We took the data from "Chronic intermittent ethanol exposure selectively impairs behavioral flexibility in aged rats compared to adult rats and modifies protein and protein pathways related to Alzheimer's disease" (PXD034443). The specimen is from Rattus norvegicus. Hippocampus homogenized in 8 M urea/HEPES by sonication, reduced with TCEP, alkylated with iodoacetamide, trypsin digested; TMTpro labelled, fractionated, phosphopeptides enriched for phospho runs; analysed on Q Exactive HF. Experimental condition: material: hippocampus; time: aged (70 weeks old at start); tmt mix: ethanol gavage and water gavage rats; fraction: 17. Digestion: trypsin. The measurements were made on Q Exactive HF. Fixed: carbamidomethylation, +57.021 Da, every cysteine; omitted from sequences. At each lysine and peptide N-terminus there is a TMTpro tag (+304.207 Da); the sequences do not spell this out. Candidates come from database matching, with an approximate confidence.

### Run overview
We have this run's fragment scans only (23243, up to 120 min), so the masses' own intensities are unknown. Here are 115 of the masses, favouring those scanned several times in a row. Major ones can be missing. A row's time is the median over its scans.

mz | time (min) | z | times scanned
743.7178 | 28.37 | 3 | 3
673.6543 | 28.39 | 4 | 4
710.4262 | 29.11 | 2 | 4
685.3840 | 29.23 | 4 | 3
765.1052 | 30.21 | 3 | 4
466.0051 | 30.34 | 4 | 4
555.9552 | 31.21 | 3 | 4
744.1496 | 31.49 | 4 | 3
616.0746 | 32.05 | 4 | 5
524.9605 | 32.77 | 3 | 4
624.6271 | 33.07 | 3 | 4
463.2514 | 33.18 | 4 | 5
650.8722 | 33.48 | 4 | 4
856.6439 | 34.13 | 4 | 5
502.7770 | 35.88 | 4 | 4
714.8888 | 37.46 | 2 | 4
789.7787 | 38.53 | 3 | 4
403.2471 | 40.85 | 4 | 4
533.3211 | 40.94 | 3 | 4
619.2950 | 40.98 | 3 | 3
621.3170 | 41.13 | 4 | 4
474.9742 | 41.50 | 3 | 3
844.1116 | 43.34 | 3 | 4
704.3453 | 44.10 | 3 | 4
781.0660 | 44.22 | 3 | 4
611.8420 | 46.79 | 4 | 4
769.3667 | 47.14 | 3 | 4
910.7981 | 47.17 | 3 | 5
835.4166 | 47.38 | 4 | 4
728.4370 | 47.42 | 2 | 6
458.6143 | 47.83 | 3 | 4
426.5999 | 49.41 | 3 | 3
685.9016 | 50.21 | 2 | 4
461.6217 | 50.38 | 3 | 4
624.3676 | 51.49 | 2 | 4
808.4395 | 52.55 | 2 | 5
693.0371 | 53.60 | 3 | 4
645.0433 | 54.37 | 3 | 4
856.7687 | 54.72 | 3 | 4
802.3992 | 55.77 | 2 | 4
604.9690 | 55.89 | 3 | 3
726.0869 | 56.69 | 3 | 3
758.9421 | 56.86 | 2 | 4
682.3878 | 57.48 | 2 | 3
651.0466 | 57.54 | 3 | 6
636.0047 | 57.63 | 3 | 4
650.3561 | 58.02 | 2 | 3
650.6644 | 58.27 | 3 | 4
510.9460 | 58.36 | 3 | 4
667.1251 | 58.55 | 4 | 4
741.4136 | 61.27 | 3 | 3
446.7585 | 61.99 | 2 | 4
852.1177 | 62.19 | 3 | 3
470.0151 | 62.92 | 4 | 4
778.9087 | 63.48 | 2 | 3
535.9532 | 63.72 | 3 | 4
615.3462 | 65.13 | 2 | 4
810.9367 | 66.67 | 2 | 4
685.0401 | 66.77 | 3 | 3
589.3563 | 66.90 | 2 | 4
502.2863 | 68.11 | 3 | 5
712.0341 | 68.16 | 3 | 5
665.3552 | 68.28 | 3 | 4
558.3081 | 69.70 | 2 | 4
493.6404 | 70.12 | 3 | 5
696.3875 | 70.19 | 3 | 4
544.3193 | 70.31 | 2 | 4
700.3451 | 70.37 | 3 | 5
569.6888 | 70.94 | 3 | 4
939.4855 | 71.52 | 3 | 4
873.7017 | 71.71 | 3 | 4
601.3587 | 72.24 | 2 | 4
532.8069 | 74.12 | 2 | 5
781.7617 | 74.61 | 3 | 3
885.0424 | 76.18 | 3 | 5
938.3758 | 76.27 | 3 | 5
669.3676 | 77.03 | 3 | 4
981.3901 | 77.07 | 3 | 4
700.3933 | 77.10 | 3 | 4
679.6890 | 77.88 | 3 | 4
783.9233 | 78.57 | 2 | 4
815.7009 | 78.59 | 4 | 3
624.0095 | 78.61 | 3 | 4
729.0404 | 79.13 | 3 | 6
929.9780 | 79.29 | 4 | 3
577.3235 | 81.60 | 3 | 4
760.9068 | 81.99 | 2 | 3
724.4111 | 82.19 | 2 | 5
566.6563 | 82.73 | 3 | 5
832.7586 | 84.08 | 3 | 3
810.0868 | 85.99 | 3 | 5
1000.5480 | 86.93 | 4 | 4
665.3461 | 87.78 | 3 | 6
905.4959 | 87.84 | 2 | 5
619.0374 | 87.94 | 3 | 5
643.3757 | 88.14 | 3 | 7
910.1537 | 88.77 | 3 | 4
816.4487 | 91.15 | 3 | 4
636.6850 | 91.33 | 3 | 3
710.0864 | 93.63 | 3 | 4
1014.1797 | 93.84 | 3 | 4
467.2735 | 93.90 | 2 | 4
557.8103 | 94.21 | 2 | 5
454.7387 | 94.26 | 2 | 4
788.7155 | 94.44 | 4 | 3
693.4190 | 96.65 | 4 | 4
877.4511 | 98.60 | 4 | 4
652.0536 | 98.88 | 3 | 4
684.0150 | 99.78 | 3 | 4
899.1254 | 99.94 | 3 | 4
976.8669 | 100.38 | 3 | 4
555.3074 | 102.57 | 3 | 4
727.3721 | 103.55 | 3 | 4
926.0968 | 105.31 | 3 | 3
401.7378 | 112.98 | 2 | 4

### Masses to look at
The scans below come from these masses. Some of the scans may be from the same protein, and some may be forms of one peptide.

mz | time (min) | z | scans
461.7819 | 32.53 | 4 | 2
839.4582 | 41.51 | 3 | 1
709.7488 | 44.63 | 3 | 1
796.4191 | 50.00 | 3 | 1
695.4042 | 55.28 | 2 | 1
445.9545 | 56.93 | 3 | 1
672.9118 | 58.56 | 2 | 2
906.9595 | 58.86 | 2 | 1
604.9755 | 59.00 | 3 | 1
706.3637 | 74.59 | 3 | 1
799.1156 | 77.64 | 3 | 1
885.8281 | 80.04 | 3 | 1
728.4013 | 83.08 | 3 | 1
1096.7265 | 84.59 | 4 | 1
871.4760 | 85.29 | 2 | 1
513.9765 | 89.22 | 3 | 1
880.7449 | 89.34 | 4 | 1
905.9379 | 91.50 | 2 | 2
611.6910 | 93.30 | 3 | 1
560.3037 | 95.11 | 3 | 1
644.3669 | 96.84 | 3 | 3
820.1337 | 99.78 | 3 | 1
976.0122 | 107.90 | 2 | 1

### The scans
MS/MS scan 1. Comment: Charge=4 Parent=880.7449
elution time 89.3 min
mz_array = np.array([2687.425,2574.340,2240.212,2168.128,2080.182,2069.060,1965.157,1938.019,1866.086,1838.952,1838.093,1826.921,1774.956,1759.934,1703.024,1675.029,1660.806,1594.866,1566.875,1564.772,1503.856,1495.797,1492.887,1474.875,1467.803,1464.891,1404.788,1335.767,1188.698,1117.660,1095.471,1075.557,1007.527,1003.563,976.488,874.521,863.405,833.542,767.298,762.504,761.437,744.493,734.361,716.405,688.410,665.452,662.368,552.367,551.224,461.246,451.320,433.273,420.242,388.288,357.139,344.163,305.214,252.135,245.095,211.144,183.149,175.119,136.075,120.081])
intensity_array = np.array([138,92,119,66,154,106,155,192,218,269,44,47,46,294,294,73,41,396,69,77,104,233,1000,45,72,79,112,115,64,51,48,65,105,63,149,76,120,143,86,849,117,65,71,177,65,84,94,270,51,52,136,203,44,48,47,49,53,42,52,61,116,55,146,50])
Peptide: DIEVLEGKPIYVDCYGNLAPLTK
Probability: 99%
From: Ankyrin 3 (Ank3, A0ABK0M8U1)
Fragment matches: Y immonium (136.075) | internal-PI-CO (183.149) | internal-PI (211.144) | tag ion (305.214) | b1 (420.242) | y1 (451.320) | y2 (552.367) | b3 (662.368) | y3 (665.452) | y4-H2O (744.493) | b4 (761.437) | y4 (762.504) | y5 (833.542) | b5 (874.521) | b6 (1003.563) | a8 (1464.891) | b8-H2O (1474.875) | b8 (1492.887) | a10 (1675.029) | b10 (1703.024) | a11 (1838.093) | b11 (1866.086) | b12 (1965.157) | b13 (2080.182) | b14 (2240.212) | b17 (2574.340) | b18 (2687.425)

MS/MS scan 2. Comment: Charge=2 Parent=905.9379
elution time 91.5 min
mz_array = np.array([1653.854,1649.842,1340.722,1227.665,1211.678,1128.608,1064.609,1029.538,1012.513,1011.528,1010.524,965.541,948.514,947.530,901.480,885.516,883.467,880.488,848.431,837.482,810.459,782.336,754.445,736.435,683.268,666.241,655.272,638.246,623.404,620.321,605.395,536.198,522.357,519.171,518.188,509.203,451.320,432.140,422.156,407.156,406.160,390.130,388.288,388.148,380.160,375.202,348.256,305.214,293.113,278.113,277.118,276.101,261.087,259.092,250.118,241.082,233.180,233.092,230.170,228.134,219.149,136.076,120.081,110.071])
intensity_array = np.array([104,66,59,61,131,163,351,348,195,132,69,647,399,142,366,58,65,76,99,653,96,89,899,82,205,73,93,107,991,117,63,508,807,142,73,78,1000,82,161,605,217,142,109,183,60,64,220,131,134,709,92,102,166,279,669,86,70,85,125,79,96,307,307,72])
Peptide: unassigned

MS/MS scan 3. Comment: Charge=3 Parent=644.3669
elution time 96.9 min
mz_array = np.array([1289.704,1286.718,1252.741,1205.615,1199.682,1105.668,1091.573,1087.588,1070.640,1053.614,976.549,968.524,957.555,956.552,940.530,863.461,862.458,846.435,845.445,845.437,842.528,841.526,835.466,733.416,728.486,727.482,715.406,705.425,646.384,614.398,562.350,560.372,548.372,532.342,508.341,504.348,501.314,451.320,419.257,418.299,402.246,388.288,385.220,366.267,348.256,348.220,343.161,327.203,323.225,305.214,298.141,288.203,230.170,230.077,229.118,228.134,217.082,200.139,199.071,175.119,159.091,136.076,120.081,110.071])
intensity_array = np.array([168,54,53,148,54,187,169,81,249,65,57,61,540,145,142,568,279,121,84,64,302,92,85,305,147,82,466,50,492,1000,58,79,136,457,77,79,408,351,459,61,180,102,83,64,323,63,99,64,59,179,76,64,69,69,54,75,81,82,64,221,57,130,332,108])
Peptide: NLNSEIDNILVNLR
Probability: 99%
From: Trifunctional enzyme subunit alpha, mitochondrial (Hadha, Q64428)
Fragment matches: y1 (175.119) | internal-SE-H2O (199.071) | internal-LN-CO (200.139) | internal-SE (217.082) | internal-LN (228.134) | internal-ID (229.118) | internal-DN (230.077) | y2 (288.203) | tag ion (305.214) | internal-LVN (327.203) | internal-IDN (343.161) | y3-NH3 (385.220) | y3 (402.246) | b1 (419.257) | y4 (501.314) | a2 (504.348) | b2 (532.342) | y5 (614.398) | b3 (646.384) | a4 (705.425) | b4-H2O (715.406) | y6 (727.482) | b4 (733.416) | y7 (841.526) | b5-NH3 (845.437) | b5 (862.458) | y8 (956.552)

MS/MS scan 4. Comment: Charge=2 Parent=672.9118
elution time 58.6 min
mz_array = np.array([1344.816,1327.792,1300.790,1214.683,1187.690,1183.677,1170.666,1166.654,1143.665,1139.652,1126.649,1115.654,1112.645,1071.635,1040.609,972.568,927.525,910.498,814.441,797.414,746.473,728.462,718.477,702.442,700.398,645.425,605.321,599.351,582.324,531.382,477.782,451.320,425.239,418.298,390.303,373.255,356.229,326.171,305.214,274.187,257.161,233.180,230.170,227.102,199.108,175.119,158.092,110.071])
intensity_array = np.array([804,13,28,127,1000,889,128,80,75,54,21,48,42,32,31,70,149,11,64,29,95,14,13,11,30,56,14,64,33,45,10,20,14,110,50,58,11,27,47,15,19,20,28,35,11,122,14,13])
Peptide: IINTPEVVR
Probability: 99%
From: EH domain-containing protein 1 (Ehd1, Q641Z6)
Fragment matches: y1-NH3 (158.092) | y1 (175.119) | y2-NH3 (257.161) | y2 (274.187) | tag ion (305.214) | internal-PEV (326.171) | y3-NH3 (356.229) | y3 (373.255) | a1 (390.303) | b1 (418.298) | internal-PEVV (425.239) | b2 (531.382) | y5-NH3 (582.324) | y5 (599.351) | b3 (645.425) | y6 (700.398) | a4 (718.477) | b4-H2O (728.462) | b4 (746.473) | y7-NH3 (797.414) | y7 (814.441) | y8-NH3 (910.498) | y8 (927.525) | b6 (972.568) | b7 (1071.635) | precursor (1344.816)

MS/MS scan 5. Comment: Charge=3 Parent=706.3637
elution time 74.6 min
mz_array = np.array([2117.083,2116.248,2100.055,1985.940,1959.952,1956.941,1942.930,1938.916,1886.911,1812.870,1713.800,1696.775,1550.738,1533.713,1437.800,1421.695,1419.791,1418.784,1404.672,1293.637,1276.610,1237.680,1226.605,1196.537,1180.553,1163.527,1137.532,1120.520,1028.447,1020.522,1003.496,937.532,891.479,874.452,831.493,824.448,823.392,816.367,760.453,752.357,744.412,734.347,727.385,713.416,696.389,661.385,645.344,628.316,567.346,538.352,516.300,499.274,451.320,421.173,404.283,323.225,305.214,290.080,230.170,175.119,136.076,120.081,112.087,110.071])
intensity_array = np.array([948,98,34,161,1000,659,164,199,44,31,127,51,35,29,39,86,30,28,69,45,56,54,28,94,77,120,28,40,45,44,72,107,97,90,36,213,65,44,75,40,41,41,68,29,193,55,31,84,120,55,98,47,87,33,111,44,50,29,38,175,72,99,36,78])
Peptide: VYEQLCEFVEANRR
Probability: 99%
From: Apical junction component 1 homolog (Ajm1, D3ZTF0)
Fragment matches: R-NH3 immonium (112.087) | F immonium (120.081) | Y immonium (136.076) | y1 (175.119) | tag ion (305.214) | b1 (404.283) | internal-YEQ (421.173) | y4-NH3 (499.274) | y4 (516.300) | b2 (567.346) | y5-NH3 (628.316) | y5 (645.344) | b3 (696.389) | y6-NH3 (727.385) | y6 (744.412) | b4 (824.448) | y7-NH3 (874.452) | y7 (891.479) | b5 (937.532) | y8-NH3 (1003.496) | y8 (1020.522) | y9-NH3 (1163.527) | y9 (1180.553) | b7 (1226.605) | y10-NH3 (1276.610) | y10 (1293.637) | y11-NH3 (1404.672) | y11 (1421.695) | y12-NH3 (1533.713) | y12 (1550.738) | y13-NH3 (1696.775) | y13 (1713.800) | precursor (2117.083)

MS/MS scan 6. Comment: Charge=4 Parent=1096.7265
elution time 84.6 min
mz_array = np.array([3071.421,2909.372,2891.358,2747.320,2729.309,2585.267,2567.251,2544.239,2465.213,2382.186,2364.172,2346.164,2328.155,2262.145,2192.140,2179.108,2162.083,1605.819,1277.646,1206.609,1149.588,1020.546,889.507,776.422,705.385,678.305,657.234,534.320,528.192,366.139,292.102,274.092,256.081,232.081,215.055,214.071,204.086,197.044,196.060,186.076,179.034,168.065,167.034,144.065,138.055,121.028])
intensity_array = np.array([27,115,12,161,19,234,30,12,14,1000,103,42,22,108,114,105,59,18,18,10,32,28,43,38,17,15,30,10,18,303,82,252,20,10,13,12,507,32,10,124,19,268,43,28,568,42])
Peptide: GTAGNALMEGASQLVGEN[Glycan:HexNAc4Hex5NeuAc2]R
Probability: 90%
From: Fibrinogen beta chain (Fgb, P14480)
Fragment matches: ox HexNAc fragment (138.055) | ox HexNAc fragment (144.065) | ox HexNAc-2H2O (168.065) | ox HexNAc-H2O (186.076) | ox HexNAc (204.086) | ox NeuAc-H2O (274.092) | ox NeuAc (292.102) | ox HexHexNAc (366.139) | ox Hex2HexNAc (528.192) | b3 (534.320) | ox HexHexNAcNeuAc (657.234) | b5 (705.385) | b6 (776.422) | b7 (889.507) | b8 (1020.546) | b9 (1149.588) | b10 (1206.609) | b11 (1277.646) | b14 (1605.819) | Y0 (2179.108) | Y1 (2382.186) | Y2 (2585.267) | Y3 (2747.320) | Y4 (2909.372) | Y5 (3071.421)

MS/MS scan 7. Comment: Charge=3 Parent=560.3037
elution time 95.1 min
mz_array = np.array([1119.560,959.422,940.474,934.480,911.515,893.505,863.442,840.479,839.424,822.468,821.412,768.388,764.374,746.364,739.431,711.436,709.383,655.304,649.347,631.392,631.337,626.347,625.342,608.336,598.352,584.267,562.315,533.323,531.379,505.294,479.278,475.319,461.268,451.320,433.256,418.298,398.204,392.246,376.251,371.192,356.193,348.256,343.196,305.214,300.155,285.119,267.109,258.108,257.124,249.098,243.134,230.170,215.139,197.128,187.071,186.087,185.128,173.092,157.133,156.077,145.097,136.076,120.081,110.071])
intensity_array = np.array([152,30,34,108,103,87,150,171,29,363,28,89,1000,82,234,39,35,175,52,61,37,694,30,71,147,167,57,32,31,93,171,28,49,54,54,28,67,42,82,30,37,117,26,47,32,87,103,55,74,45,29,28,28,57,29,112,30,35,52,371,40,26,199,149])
Peptide: SSFITALAGELEH
Probability: 99%
From: Mitochondrial chaperone BCS1 (Bcs1l, A6JVV4)
Fragment matches: H immonium (110.071) | F immonium (120.081) | internal-TA-CO (145.097) | y1 (156.077) | internal-AL-CO (157.133) | internal-TA (173.092) | internal-AL (185.128) | internal-GE (187.071) | internal-IT-H2O (197.128) | internal-IT (215.139) | internal-EL (243.134) | internal-AGE (258.108) | y2-H2O (267.109) | y2 (285.119) | internal-GEL (300.155) | tag ion (305.214) | internal-LAGE (371.192) | b1 (392.246) | y3 (398.204) | b2-H2O (461.268) | b2 (479.278) | y5 (584.267) | a3 (598.352) | b3-H2O (608.336) | b3 (626.347) | y6 (655.304) | a4 (711.436) | b4 (739.431) | y7 (768.388) | y8-H2O (821.412) | b5-H2O (822.468) | y8 (839.424) | b5 (840.479) | b6-H2O (893.505) | b6 (911.515) | y9 (940.474)

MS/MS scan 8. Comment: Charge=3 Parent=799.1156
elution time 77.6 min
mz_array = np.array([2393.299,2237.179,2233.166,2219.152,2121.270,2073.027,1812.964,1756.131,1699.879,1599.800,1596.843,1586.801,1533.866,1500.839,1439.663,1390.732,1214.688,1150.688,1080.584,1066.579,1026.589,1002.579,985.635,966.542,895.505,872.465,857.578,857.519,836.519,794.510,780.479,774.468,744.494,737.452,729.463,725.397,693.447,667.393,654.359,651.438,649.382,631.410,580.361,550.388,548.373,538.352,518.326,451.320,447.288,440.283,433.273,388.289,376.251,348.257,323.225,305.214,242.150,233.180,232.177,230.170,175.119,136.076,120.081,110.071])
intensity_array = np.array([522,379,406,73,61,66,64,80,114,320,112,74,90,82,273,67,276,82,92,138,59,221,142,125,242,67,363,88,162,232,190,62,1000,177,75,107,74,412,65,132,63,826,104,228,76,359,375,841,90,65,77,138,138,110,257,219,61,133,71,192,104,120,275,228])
Peptide: AAALLLQNDTNADIESK
Probability: 99%
From: Ankyrin 3 (Ank3, A0ABK0M8U1)
Fragment matches: internal-LQ (242.150) | tag ion (305.214) | a1 (348.257) | b1 (376.251) | b2 (447.288) | y1 (451.320) | b3 (518.326) | y2 (538.352) | b4 (631.410) | y3-H2O (649.382) | y3 (667.393) | b5 (744.494) | y4 (780.479) | b6 (857.578) | y5 (895.505) | y6 (966.542) | b7 (985.635) | y7 (1080.584) | b12 (1500.839)

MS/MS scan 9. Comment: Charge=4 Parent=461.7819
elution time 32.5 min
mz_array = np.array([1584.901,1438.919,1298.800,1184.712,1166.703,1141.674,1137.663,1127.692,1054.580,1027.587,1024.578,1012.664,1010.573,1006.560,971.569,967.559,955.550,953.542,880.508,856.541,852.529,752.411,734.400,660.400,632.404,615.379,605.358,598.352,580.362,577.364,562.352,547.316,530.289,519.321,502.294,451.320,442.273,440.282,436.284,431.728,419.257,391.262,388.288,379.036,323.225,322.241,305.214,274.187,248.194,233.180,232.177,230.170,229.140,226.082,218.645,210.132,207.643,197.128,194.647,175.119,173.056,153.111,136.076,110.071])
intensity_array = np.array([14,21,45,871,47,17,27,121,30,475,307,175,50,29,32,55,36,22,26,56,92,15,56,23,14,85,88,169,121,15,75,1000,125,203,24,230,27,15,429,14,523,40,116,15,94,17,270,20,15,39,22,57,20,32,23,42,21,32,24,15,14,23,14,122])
Peptide: NQIGDKEK
Probability: 99%
From: Endoplasmic reticulum chaperone BiP (Hspa5, P06761)
Fragment matches: internal-GD (173.056) | tag ion (305.214) | a1 (391.262) | b1 (419.257) | y1 (451.320) | a2 (519.321) | b2-NH3 (530.289) | b2 (547.316) | y2-H2O (562.352) | y2 (580.362) | internal-GDK (605.358) | a3 (632.404) | b3 (660.400) | internal-GDKE (734.400) | y3 (1012.664) | y4 (1127.692) | y5-H2O (1166.703) | y5 (1184.712)

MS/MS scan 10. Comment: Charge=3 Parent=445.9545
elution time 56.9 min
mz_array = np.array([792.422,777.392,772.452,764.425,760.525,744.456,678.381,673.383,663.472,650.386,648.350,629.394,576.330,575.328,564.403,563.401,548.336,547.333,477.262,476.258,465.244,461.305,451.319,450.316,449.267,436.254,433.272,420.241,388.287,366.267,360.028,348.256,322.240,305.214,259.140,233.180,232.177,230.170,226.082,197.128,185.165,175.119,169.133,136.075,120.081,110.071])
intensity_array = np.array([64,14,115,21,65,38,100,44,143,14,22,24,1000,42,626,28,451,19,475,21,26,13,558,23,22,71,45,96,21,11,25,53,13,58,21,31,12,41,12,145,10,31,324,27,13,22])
Peptide: DGVPVIK
Probability: 99%
From: Ragulator complex protein LAMTOR3 (Lamtor3, Q5U204)
Fragment matches: internal-VP-CO (169.133) | internal-VP (197.128) | tag ion (305.214) | b1 (420.241) | a2 (449.267) | y1 (451.319) | b2 (477.262) | a3 (548.336) | y2 (564.403) | b3 (576.330) | y3 (663.472) | b4 (673.383) | a5 (744.456) | y4 (760.525) | b5 (772.452)

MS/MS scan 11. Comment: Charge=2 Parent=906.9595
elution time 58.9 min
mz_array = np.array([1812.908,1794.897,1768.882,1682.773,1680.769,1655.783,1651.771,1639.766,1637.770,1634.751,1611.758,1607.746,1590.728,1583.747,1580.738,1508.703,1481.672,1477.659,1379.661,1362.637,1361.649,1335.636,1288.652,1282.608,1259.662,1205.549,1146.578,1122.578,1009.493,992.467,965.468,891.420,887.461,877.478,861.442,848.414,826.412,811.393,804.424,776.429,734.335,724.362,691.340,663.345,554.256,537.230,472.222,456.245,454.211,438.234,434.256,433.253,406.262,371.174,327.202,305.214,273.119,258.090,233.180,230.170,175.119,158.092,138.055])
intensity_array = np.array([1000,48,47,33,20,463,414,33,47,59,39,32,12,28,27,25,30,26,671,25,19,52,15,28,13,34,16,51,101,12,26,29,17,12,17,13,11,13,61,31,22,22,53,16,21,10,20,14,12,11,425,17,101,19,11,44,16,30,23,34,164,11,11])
Peptide: EPCITPSGITYDR
Probability: 99%
From: E3 ubiquitin-protein ligase CHIP (Stub1, A6HD62)
Fragment matches: y1-NH3 (158.092) | y1 (175.119) | y2-NH3 (273.119) | tag ion (305.214) | internal-PCI (371.174) | a1 (406.262) | b1 (434.256) | internal-PSGIT (456.245) | internal-PCIT (472.222) | y4-NH3 (537.230) | y4 (554.256) | a3 (663.345) | b3 (691.340) | y6 (724.362) | a4 (776.429) | b4 (804.424) | y7 (811.393) | b5-H2O (887.461) | y8-NH3 (891.420) | y9-NH3 (992.467) | y9 (1009.493) | y10 (1122.578) | b8 (1146.578) | b9 (1259.662) | y11 (1282.608) | y12-H2O (1361.649) | y12-NH3 (1362.637) | y12 (1379.661) | precursor (1812.908)

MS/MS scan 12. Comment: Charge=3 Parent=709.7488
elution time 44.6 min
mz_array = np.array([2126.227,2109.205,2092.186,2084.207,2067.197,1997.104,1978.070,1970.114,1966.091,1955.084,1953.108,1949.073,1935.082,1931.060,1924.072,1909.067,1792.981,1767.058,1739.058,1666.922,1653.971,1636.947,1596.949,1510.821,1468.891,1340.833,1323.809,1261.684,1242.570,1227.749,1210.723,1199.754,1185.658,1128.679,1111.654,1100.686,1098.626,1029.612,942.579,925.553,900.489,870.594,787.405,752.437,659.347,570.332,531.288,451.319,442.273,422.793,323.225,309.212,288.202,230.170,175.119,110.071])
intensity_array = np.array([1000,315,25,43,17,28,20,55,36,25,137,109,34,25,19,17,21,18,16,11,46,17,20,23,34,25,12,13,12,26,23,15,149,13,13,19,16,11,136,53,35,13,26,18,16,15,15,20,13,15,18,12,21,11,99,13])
Peptide: RRPLDSVVLQQGLADR
Probability: 99%
From: Mitochondrial chaperone BCS1 (Bcs1l, A6JVV4)
Fragment matches: y1 (175.119) | b2++ (309.212) | y5 (531.288) | y6 (659.347) | y7 (787.405) | y8 (900.489) | b5-NH3 (925.553) | b5 (942.579) | b6 (1029.612) | y10 (1098.626) | a7 (1100.686) | b7-NH3 (1111.654) | b7 (1128.679) | y11 (1185.658) | a8 (1199.754) | b8-NH3 (1210.723) | b8 (1227.749) | b9-NH3 (1323.809) | b9 (1340.833) | b10 (1468.891) | y14 (1510.821) | b11 (1596.949) | b12-NH3 (1636.947) | b12 (1653.971) | y15 (1666.922) | a13 (1739.058) | b13 (1767.058) | b15 (1953.108)

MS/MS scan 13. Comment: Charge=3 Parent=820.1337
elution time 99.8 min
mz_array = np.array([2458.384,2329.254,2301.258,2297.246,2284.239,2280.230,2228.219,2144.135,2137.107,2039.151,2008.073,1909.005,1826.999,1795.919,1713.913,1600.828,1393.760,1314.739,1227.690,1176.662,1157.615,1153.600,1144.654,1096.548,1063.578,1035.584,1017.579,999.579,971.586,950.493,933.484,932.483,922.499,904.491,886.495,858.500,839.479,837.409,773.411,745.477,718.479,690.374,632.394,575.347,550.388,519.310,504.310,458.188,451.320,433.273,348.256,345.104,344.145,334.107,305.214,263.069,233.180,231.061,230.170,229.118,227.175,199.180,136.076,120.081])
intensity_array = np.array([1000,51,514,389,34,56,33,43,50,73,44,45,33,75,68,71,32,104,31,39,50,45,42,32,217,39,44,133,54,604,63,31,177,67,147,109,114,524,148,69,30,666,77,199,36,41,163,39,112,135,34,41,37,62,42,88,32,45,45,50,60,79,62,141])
Peptide: unidentified

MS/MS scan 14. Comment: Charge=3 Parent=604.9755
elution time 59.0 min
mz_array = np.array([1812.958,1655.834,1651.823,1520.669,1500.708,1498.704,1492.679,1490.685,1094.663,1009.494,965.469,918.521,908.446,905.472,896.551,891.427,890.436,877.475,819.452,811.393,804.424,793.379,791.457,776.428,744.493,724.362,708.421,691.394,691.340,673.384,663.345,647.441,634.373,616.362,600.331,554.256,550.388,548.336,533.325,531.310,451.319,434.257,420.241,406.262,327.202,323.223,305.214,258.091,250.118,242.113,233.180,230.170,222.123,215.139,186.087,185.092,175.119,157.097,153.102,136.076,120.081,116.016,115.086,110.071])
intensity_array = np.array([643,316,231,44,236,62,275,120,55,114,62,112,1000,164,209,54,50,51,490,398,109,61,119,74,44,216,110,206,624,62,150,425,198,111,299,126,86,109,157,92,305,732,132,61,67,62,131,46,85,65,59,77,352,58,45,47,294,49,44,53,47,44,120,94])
The same neutral mass as scan 11, at another charge and at about the same time. Recurring here: scan 11's b1, b3, b4, y1, y4, y6, y7 and y9.
Peptide: EPCITPSGITYDR
Probability: 99%
From: E3 ubiquitin-protein ligase CHIP (Stub1, A6HD62)
Fragment matches: Y immonium (136.076) | y1 (175.119) | internal-PSG (242.113) | tag ion (305.214) | a1 (406.262) | b1 (434.257) | b2 (531.310) | y4 (554.256) | a3 (663.345) | b3 (691.340) | y6 (724.362) | a4 (776.428) | y7-H2O (793.379) | b4 (804.424) | y7 (811.393) | a5 (877.475) | y8-H2O (890.436) | y8-NH3 (891.427) | b5 (905.472) | y8 (908.446) | y9 (1009.494)

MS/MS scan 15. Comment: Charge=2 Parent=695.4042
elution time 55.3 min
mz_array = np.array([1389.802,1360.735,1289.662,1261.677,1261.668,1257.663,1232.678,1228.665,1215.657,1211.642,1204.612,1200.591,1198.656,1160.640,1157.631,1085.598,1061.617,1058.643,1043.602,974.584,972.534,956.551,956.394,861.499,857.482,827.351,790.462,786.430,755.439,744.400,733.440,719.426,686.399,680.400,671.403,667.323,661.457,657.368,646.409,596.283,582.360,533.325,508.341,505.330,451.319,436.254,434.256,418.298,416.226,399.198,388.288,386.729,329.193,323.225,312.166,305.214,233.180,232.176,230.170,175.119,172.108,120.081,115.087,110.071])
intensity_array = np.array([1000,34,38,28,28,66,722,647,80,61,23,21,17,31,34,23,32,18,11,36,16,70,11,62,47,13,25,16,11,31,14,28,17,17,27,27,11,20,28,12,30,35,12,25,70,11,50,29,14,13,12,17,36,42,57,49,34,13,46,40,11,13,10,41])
Peptide: EVLSGALSPGR
Probability: 99%
From: Metabolism of cobalamin associated A (Mmaa, A0ABK0LT57)
Fragment matches: y1 (175.119) | tag ion (305.214) | y3-NH3 (312.166) | y3 (329.193) | y4-NH3 (399.198) | y4 (416.226) | b1 (434.256) | a2 (505.330) | b2 (533.325) | b3 (646.409) | y7 (657.368) | precursor-H2O++ (686.399) | b4 (733.440) | y8 (744.400) | b5 (790.462) | y9 (857.482) | b6 (861.499) | y10 (956.551) | b7 (974.584) | b8-H2O (1043.602) | b8 (1061.617) | precursor (1389.802)

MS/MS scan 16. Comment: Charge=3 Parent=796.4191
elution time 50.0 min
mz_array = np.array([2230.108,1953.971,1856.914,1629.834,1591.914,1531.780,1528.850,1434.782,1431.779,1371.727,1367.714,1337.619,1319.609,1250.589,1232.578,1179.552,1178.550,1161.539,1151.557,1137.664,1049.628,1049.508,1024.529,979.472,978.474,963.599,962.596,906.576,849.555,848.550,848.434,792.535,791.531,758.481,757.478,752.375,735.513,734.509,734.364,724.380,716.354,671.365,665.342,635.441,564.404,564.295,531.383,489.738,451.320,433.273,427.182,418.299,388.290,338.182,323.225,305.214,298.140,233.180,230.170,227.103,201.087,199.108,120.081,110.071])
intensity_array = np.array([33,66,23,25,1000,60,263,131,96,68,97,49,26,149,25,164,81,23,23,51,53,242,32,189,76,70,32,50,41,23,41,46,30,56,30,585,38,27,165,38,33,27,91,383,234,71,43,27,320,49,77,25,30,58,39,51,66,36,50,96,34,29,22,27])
Peptide: GSDTSPEAEASSGGGGVALK at M+2
Probability: 99%
From: Large neutral amino acids transporter small subunit 2 (Slc7a8, Q9WVR6)
Fragment matches: internal-PEA (298.140) | tag ion (305.214) | internal-PEAE (427.182) | y1 (451.320) | b3 (564.295) | y2 (564.404) | y3 (635.441) | b4 (665.342) | a5 (724.380) | b5-H2O (734.364) | y4 (734.509) | y4 13C (735.513) | b5 (752.375) | y5 (791.531) | y5 13C (792.535) | y6 (848.550) | y6 13C (849.555) | y8 (962.596) | y8 13C (963.599) | b7 (978.474) | b7 13C (979.472) | b8 (1049.508) | y9 (1049.628) | b9 (1178.550) | b9 13C (1179.552)

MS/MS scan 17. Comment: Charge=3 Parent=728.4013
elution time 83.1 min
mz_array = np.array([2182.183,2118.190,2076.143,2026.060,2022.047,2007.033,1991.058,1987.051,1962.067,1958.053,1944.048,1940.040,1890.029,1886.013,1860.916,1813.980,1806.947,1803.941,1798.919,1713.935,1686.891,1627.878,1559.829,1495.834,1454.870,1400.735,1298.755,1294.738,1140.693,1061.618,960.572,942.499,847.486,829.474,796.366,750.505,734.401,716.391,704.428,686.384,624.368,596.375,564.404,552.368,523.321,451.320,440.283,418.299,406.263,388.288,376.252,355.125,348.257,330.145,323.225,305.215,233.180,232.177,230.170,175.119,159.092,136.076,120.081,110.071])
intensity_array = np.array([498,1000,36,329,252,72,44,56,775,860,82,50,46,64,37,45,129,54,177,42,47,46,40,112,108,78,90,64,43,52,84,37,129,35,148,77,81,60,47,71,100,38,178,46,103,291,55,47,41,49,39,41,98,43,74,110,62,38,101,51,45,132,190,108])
Peptide: no reliable match

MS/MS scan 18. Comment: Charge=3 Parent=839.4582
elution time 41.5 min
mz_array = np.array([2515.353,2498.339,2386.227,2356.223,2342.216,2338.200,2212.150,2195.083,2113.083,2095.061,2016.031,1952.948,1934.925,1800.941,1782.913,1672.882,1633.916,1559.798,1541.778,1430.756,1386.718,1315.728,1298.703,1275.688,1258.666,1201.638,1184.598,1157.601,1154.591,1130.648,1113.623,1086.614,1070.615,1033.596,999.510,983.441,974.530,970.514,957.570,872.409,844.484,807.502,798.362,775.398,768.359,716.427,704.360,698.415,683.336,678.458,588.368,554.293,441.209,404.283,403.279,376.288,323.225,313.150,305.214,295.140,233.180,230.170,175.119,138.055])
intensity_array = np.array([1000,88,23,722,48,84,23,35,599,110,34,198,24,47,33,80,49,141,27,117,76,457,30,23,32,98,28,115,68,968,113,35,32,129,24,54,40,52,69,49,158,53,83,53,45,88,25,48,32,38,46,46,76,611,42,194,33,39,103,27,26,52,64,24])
Peptide: VPSQQIEDGQPPEEAKR
Probability: 99%
From: Ankyrin 3 (Ank3, A0ABK0M8U1)
Fragment matches: y1 (175.119) | internal-PSQ-H2O (295.140) | tag ion (305.214) | internal-PSQ (313.150) | a1 (376.288) | b1 (404.283) | internal-PSQQ (441.209) | internal-PSQQI (554.293) | b3 (588.368) | y3 (678.458) | internal-PSQQIE (683.336) | b4-H2O (698.415) | b4 (716.427) | y4 (807.502) | b5 (844.484) | b6 (957.570) | y15-H2O++ (999.510) | y6 (1033.596) | b7 (1086.614) | y7-NH3 (1113.623) | y7 (1130.648) | b8 (1201.638) | b9 (1258.666) | y9-NH3 (1298.703) | y9 (1315.728) | b10 (1386.718) | y10 (1430.756) | y11-H2O (1541.778) | y11 (1559.798) | y12 (1672.882) | y13 (1800.941) | y15 (2016.031) | y16-H2O (2095.061) | y16 (2113.083)

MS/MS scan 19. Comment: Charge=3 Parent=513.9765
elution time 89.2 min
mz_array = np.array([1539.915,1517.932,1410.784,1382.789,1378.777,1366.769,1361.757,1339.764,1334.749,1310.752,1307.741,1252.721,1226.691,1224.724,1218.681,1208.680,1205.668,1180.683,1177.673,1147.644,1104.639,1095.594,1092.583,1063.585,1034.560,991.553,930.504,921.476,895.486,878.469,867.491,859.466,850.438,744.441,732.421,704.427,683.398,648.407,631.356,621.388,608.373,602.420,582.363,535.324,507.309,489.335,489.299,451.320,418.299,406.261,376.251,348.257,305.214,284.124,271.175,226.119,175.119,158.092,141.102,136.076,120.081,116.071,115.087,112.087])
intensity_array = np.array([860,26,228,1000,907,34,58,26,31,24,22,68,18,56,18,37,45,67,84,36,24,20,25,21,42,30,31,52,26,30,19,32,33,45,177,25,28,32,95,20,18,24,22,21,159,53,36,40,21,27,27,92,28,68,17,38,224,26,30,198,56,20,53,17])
Peptide: none found

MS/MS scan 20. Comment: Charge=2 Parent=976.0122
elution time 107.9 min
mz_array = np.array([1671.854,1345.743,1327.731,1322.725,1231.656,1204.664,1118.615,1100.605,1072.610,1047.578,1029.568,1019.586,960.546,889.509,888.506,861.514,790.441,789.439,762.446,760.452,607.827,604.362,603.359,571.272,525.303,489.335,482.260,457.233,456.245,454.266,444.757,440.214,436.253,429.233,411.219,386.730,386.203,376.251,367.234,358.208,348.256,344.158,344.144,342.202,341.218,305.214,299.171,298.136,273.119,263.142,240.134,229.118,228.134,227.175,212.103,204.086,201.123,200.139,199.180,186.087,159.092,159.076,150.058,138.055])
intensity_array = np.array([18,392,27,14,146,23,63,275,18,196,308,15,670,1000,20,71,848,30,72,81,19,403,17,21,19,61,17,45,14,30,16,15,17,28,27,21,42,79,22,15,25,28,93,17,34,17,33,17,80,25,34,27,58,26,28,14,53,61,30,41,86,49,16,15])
Peptide: ALDWVASANLLDDIM
Probability: 99%
From: Apical junction component 1 homolog (Ajm1, D3ZTF0)
Fragment matches: y1 (150.058) | internal-AS (159.076) | W immonium (159.092) | internal-AN (186.087) | internal-LL-CO (199.180) | internal-NL-CO (200.139) | internal-LD-CO (201.123) | internal-LL (227.175) | internal-NL (228.134) | internal-LD (229.118) | y2 (263.142) | internal-SAN (273.119) | internal-ANL (299.171) | tag ion (305.214) | internal-NLL (341.218) | internal-LLD (342.202) | internal-LDD (344.144) | internal-ASAN (344.158) | a1 (348.256) | b1 (376.251) | internal-SANL (386.203) | internal-NLLD (456.245) | b2 (489.335) | b3 (604.362) | a4 (762.446) | b4 (790.441) | a5 (861.514) | b5 (889.509) | b6 (960.546) | a7 (1019.586) | b7-H2O (1029.568) | b7 (1047.578) | b8-H2O (1100.605) | b8 (1118.615) | b10-H2O (1327.731) | b10 (1345.743) | b13-NH3 (1671.854)

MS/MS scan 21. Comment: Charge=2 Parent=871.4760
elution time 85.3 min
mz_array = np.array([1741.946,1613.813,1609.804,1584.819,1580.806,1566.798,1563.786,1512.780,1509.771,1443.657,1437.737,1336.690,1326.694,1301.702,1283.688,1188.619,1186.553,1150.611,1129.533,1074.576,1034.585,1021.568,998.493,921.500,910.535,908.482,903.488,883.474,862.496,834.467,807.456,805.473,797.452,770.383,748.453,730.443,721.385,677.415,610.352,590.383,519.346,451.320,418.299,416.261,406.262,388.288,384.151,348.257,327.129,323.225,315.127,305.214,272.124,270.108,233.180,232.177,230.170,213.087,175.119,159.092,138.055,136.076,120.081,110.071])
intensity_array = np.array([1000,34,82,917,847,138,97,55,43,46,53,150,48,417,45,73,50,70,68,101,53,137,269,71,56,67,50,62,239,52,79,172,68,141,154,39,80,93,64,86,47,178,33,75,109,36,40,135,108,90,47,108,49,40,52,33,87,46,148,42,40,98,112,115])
Peptide: TWELSLYELQR
Probability: 99%
From: E3 ubiquitin-protein ligase RING2 (Rnf2, Q4KLY4)
Fragment matches: Y immonium (136.076) | W immonium (159.092) | y1 (175.119) | tag ion (305.214) | b1 (406.262) | y3 (416.261) | b3 (721.385) | b4 (834.467) | b5-H2O (903.488) | y7 (908.482) | b5 (921.500) | y8 (1021.568) | b6 (1034.585) | y9 (1150.611) | b8 (1326.694) | y10 (1336.690) | precursor (1741.946)

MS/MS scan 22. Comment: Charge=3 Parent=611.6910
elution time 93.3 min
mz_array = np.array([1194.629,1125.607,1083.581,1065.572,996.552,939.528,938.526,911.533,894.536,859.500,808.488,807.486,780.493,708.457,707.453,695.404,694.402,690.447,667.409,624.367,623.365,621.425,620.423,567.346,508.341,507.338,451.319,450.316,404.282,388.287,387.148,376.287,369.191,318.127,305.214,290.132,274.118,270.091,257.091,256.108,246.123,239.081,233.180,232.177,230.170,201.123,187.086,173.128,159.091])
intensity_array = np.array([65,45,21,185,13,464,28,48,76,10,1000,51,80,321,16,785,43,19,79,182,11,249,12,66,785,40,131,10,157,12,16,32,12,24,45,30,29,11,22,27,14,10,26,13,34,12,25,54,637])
Peptide: VYGALMWSLGK
Probability: 99%
From: EH domain-containing protein 1 (Ehd1, Q641Z6) (or a close relative)
Fragment matches: W immonium (159.091) | internal-SL-CO (173.128) | internal-SL (201.123) | internal-WS-CO (246.123) | internal-WS-H2O (256.108) | internal-WS (274.118) | internal-MW-CO (290.132) | tag ion (305.214) | internal-MW (318.127) | a1 (376.287) | b1 (404.282) | y1 (451.319) | y2 (508.341) | b2 (567.346) | y3 (621.425) | b3 (624.367) | a4 (667.409) | y4-H2O (690.447) | b4 (695.404) | y4 (708.457) | a5 (780.493) | b5 (808.488) | y5 (894.536) | a6 (911.533) | b6 (939.528) | b7 (1125.607) | b8-H2O (1194.629)

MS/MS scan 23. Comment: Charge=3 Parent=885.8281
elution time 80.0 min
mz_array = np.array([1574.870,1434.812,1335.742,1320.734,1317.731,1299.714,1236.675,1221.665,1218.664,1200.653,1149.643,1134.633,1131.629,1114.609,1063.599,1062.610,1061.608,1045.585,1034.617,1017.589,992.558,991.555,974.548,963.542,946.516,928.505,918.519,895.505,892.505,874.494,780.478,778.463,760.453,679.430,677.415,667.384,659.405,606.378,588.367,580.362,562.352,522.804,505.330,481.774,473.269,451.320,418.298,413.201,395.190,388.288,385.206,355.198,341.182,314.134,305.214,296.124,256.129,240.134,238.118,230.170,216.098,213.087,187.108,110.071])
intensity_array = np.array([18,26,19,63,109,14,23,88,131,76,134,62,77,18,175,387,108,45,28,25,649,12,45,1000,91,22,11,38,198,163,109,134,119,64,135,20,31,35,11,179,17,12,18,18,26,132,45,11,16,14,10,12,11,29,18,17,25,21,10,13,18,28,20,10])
Peptide: ISTATNAVSSVVSAAPDTVEK
Probability: 99%
From: Ankyrin 3 (Ank3, A0ABK0M8U1)
Fragment matches: internal-VS (187.108) | internal-PD (213.087) | internal-TN (216.098) | internal-AAP (240.134) | internal-PDT-H2O (296.124) | tag ion (305.214) | internal-PDT (314.134) | internal-PDTV (413.201) | b1 (418.298) | y1 (451.320) | b2 (505.330) | y2-H2O (562.352) | y2 (580.362) | b3-H2O (588.367) | b3 (606.378) | b4-H2O (659.405) | b4 (677.415) | y3 (679.430) | b5-H2O (760.453) | b5 (778.463) | y4 (780.478) | b6-H2O (874.494) | b6 (892.505) | y5 (895.505) | b7-NH3 (946.516) | b7 (963.542) | y6-H2O (974.548) | y6 (992.558) | a8 (1034.617) | b8-NH3 (1045.585) | b8 (1062.610) | y7 (1063.599) | b9-H2O (1131.629) | y8 (1134.633) | b9 (1149.643) | b10-H2O (1218.664) | y9 (1221.665) | b10 (1236.675) | b11-H2O (1317.731) | y10 (1320.734) | b11 (1335.742) | b12 (1434.812) | b14-H2O (1574.870)

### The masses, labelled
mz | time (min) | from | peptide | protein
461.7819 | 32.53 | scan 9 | NQIGDKEK | Hspa5
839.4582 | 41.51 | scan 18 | VPSQQIEDGQPPEEAKR | Ank3
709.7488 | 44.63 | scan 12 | RRPLDSVVLQQGLADR | Bcs1l
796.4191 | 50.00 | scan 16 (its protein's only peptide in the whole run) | GSDTSPEAEASSGGGGVALK at M+2 | Slc7a8 (rests on one peptide)
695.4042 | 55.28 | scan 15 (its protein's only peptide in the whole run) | EVLSGALSPGR | Mmaa (rests on one peptide)
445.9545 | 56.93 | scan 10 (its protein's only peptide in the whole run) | DGVPVIK | Lamtor3 (rests on one peptide)
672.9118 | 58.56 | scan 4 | IINTPEVVR | Ehd1
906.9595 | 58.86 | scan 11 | EPCITPSGITYDR | Stub1
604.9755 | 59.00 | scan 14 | EPCITPSGITYDR | Stub1
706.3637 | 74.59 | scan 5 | VYEQLCEFVEANRR | Ajm1
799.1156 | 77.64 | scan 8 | AAALLLQNDTNADIESK | Ank3
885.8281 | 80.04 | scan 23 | ISTATNAVSSVVSAAPDTVEK | Ank3
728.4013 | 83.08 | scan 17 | unassigned | -
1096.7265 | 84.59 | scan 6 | GTAGNALMEGASQLVGEN[Glycan:HexNAc4Hex5NeuAc2]R | Fgb
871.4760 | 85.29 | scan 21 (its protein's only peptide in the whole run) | TWELSLYELQR | Rnf2 (rests on one peptide)
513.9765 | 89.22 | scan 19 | unassigned | -
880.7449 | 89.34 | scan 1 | DIEVLEGKPIYVDCYGNLAPLTK | Ank3
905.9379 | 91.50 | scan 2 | unassigned | -
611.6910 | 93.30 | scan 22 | VYGALMWSLGK | Ehd1 (or a close relative)
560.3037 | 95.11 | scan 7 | SSFITALAGELEH | Bcs1l
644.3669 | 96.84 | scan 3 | NLNSEIDNILVNLR | Hadha
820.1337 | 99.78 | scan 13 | unassigned | -
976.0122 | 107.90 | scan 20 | ALDWVASANLLDDIM | Ajm1

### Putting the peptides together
- Scans 1, 8, 18 and 23: 4 peptides of Ankyrin 3 (Ank3, A0ABK0M8U1). These scans cover residues 200-216, 1317-1339, 1706-1726 and 2631-2647 of its 4292 residues.
- Scans 4 and 22: 2 peptides of EH domain-containing protein 1 (Ehd1, Q641Z6). These scans cover residues 232-251 of its 534 residues. 1 of the peptides could also come from a close relative.
- Scans 5 and 20: 2 peptides of Apical junction component 1 homolog (Ajm1, D3ZTF0). These scans cover residues 918-931 and 960-974 of its 974 residues.
- Scans 7 and 12: 2 peptides of Mitochondrial chaperone BCS1 (Bcs1l, A6JVV4). These scans cover residues 185-200 and 237-249 of its 418 residues.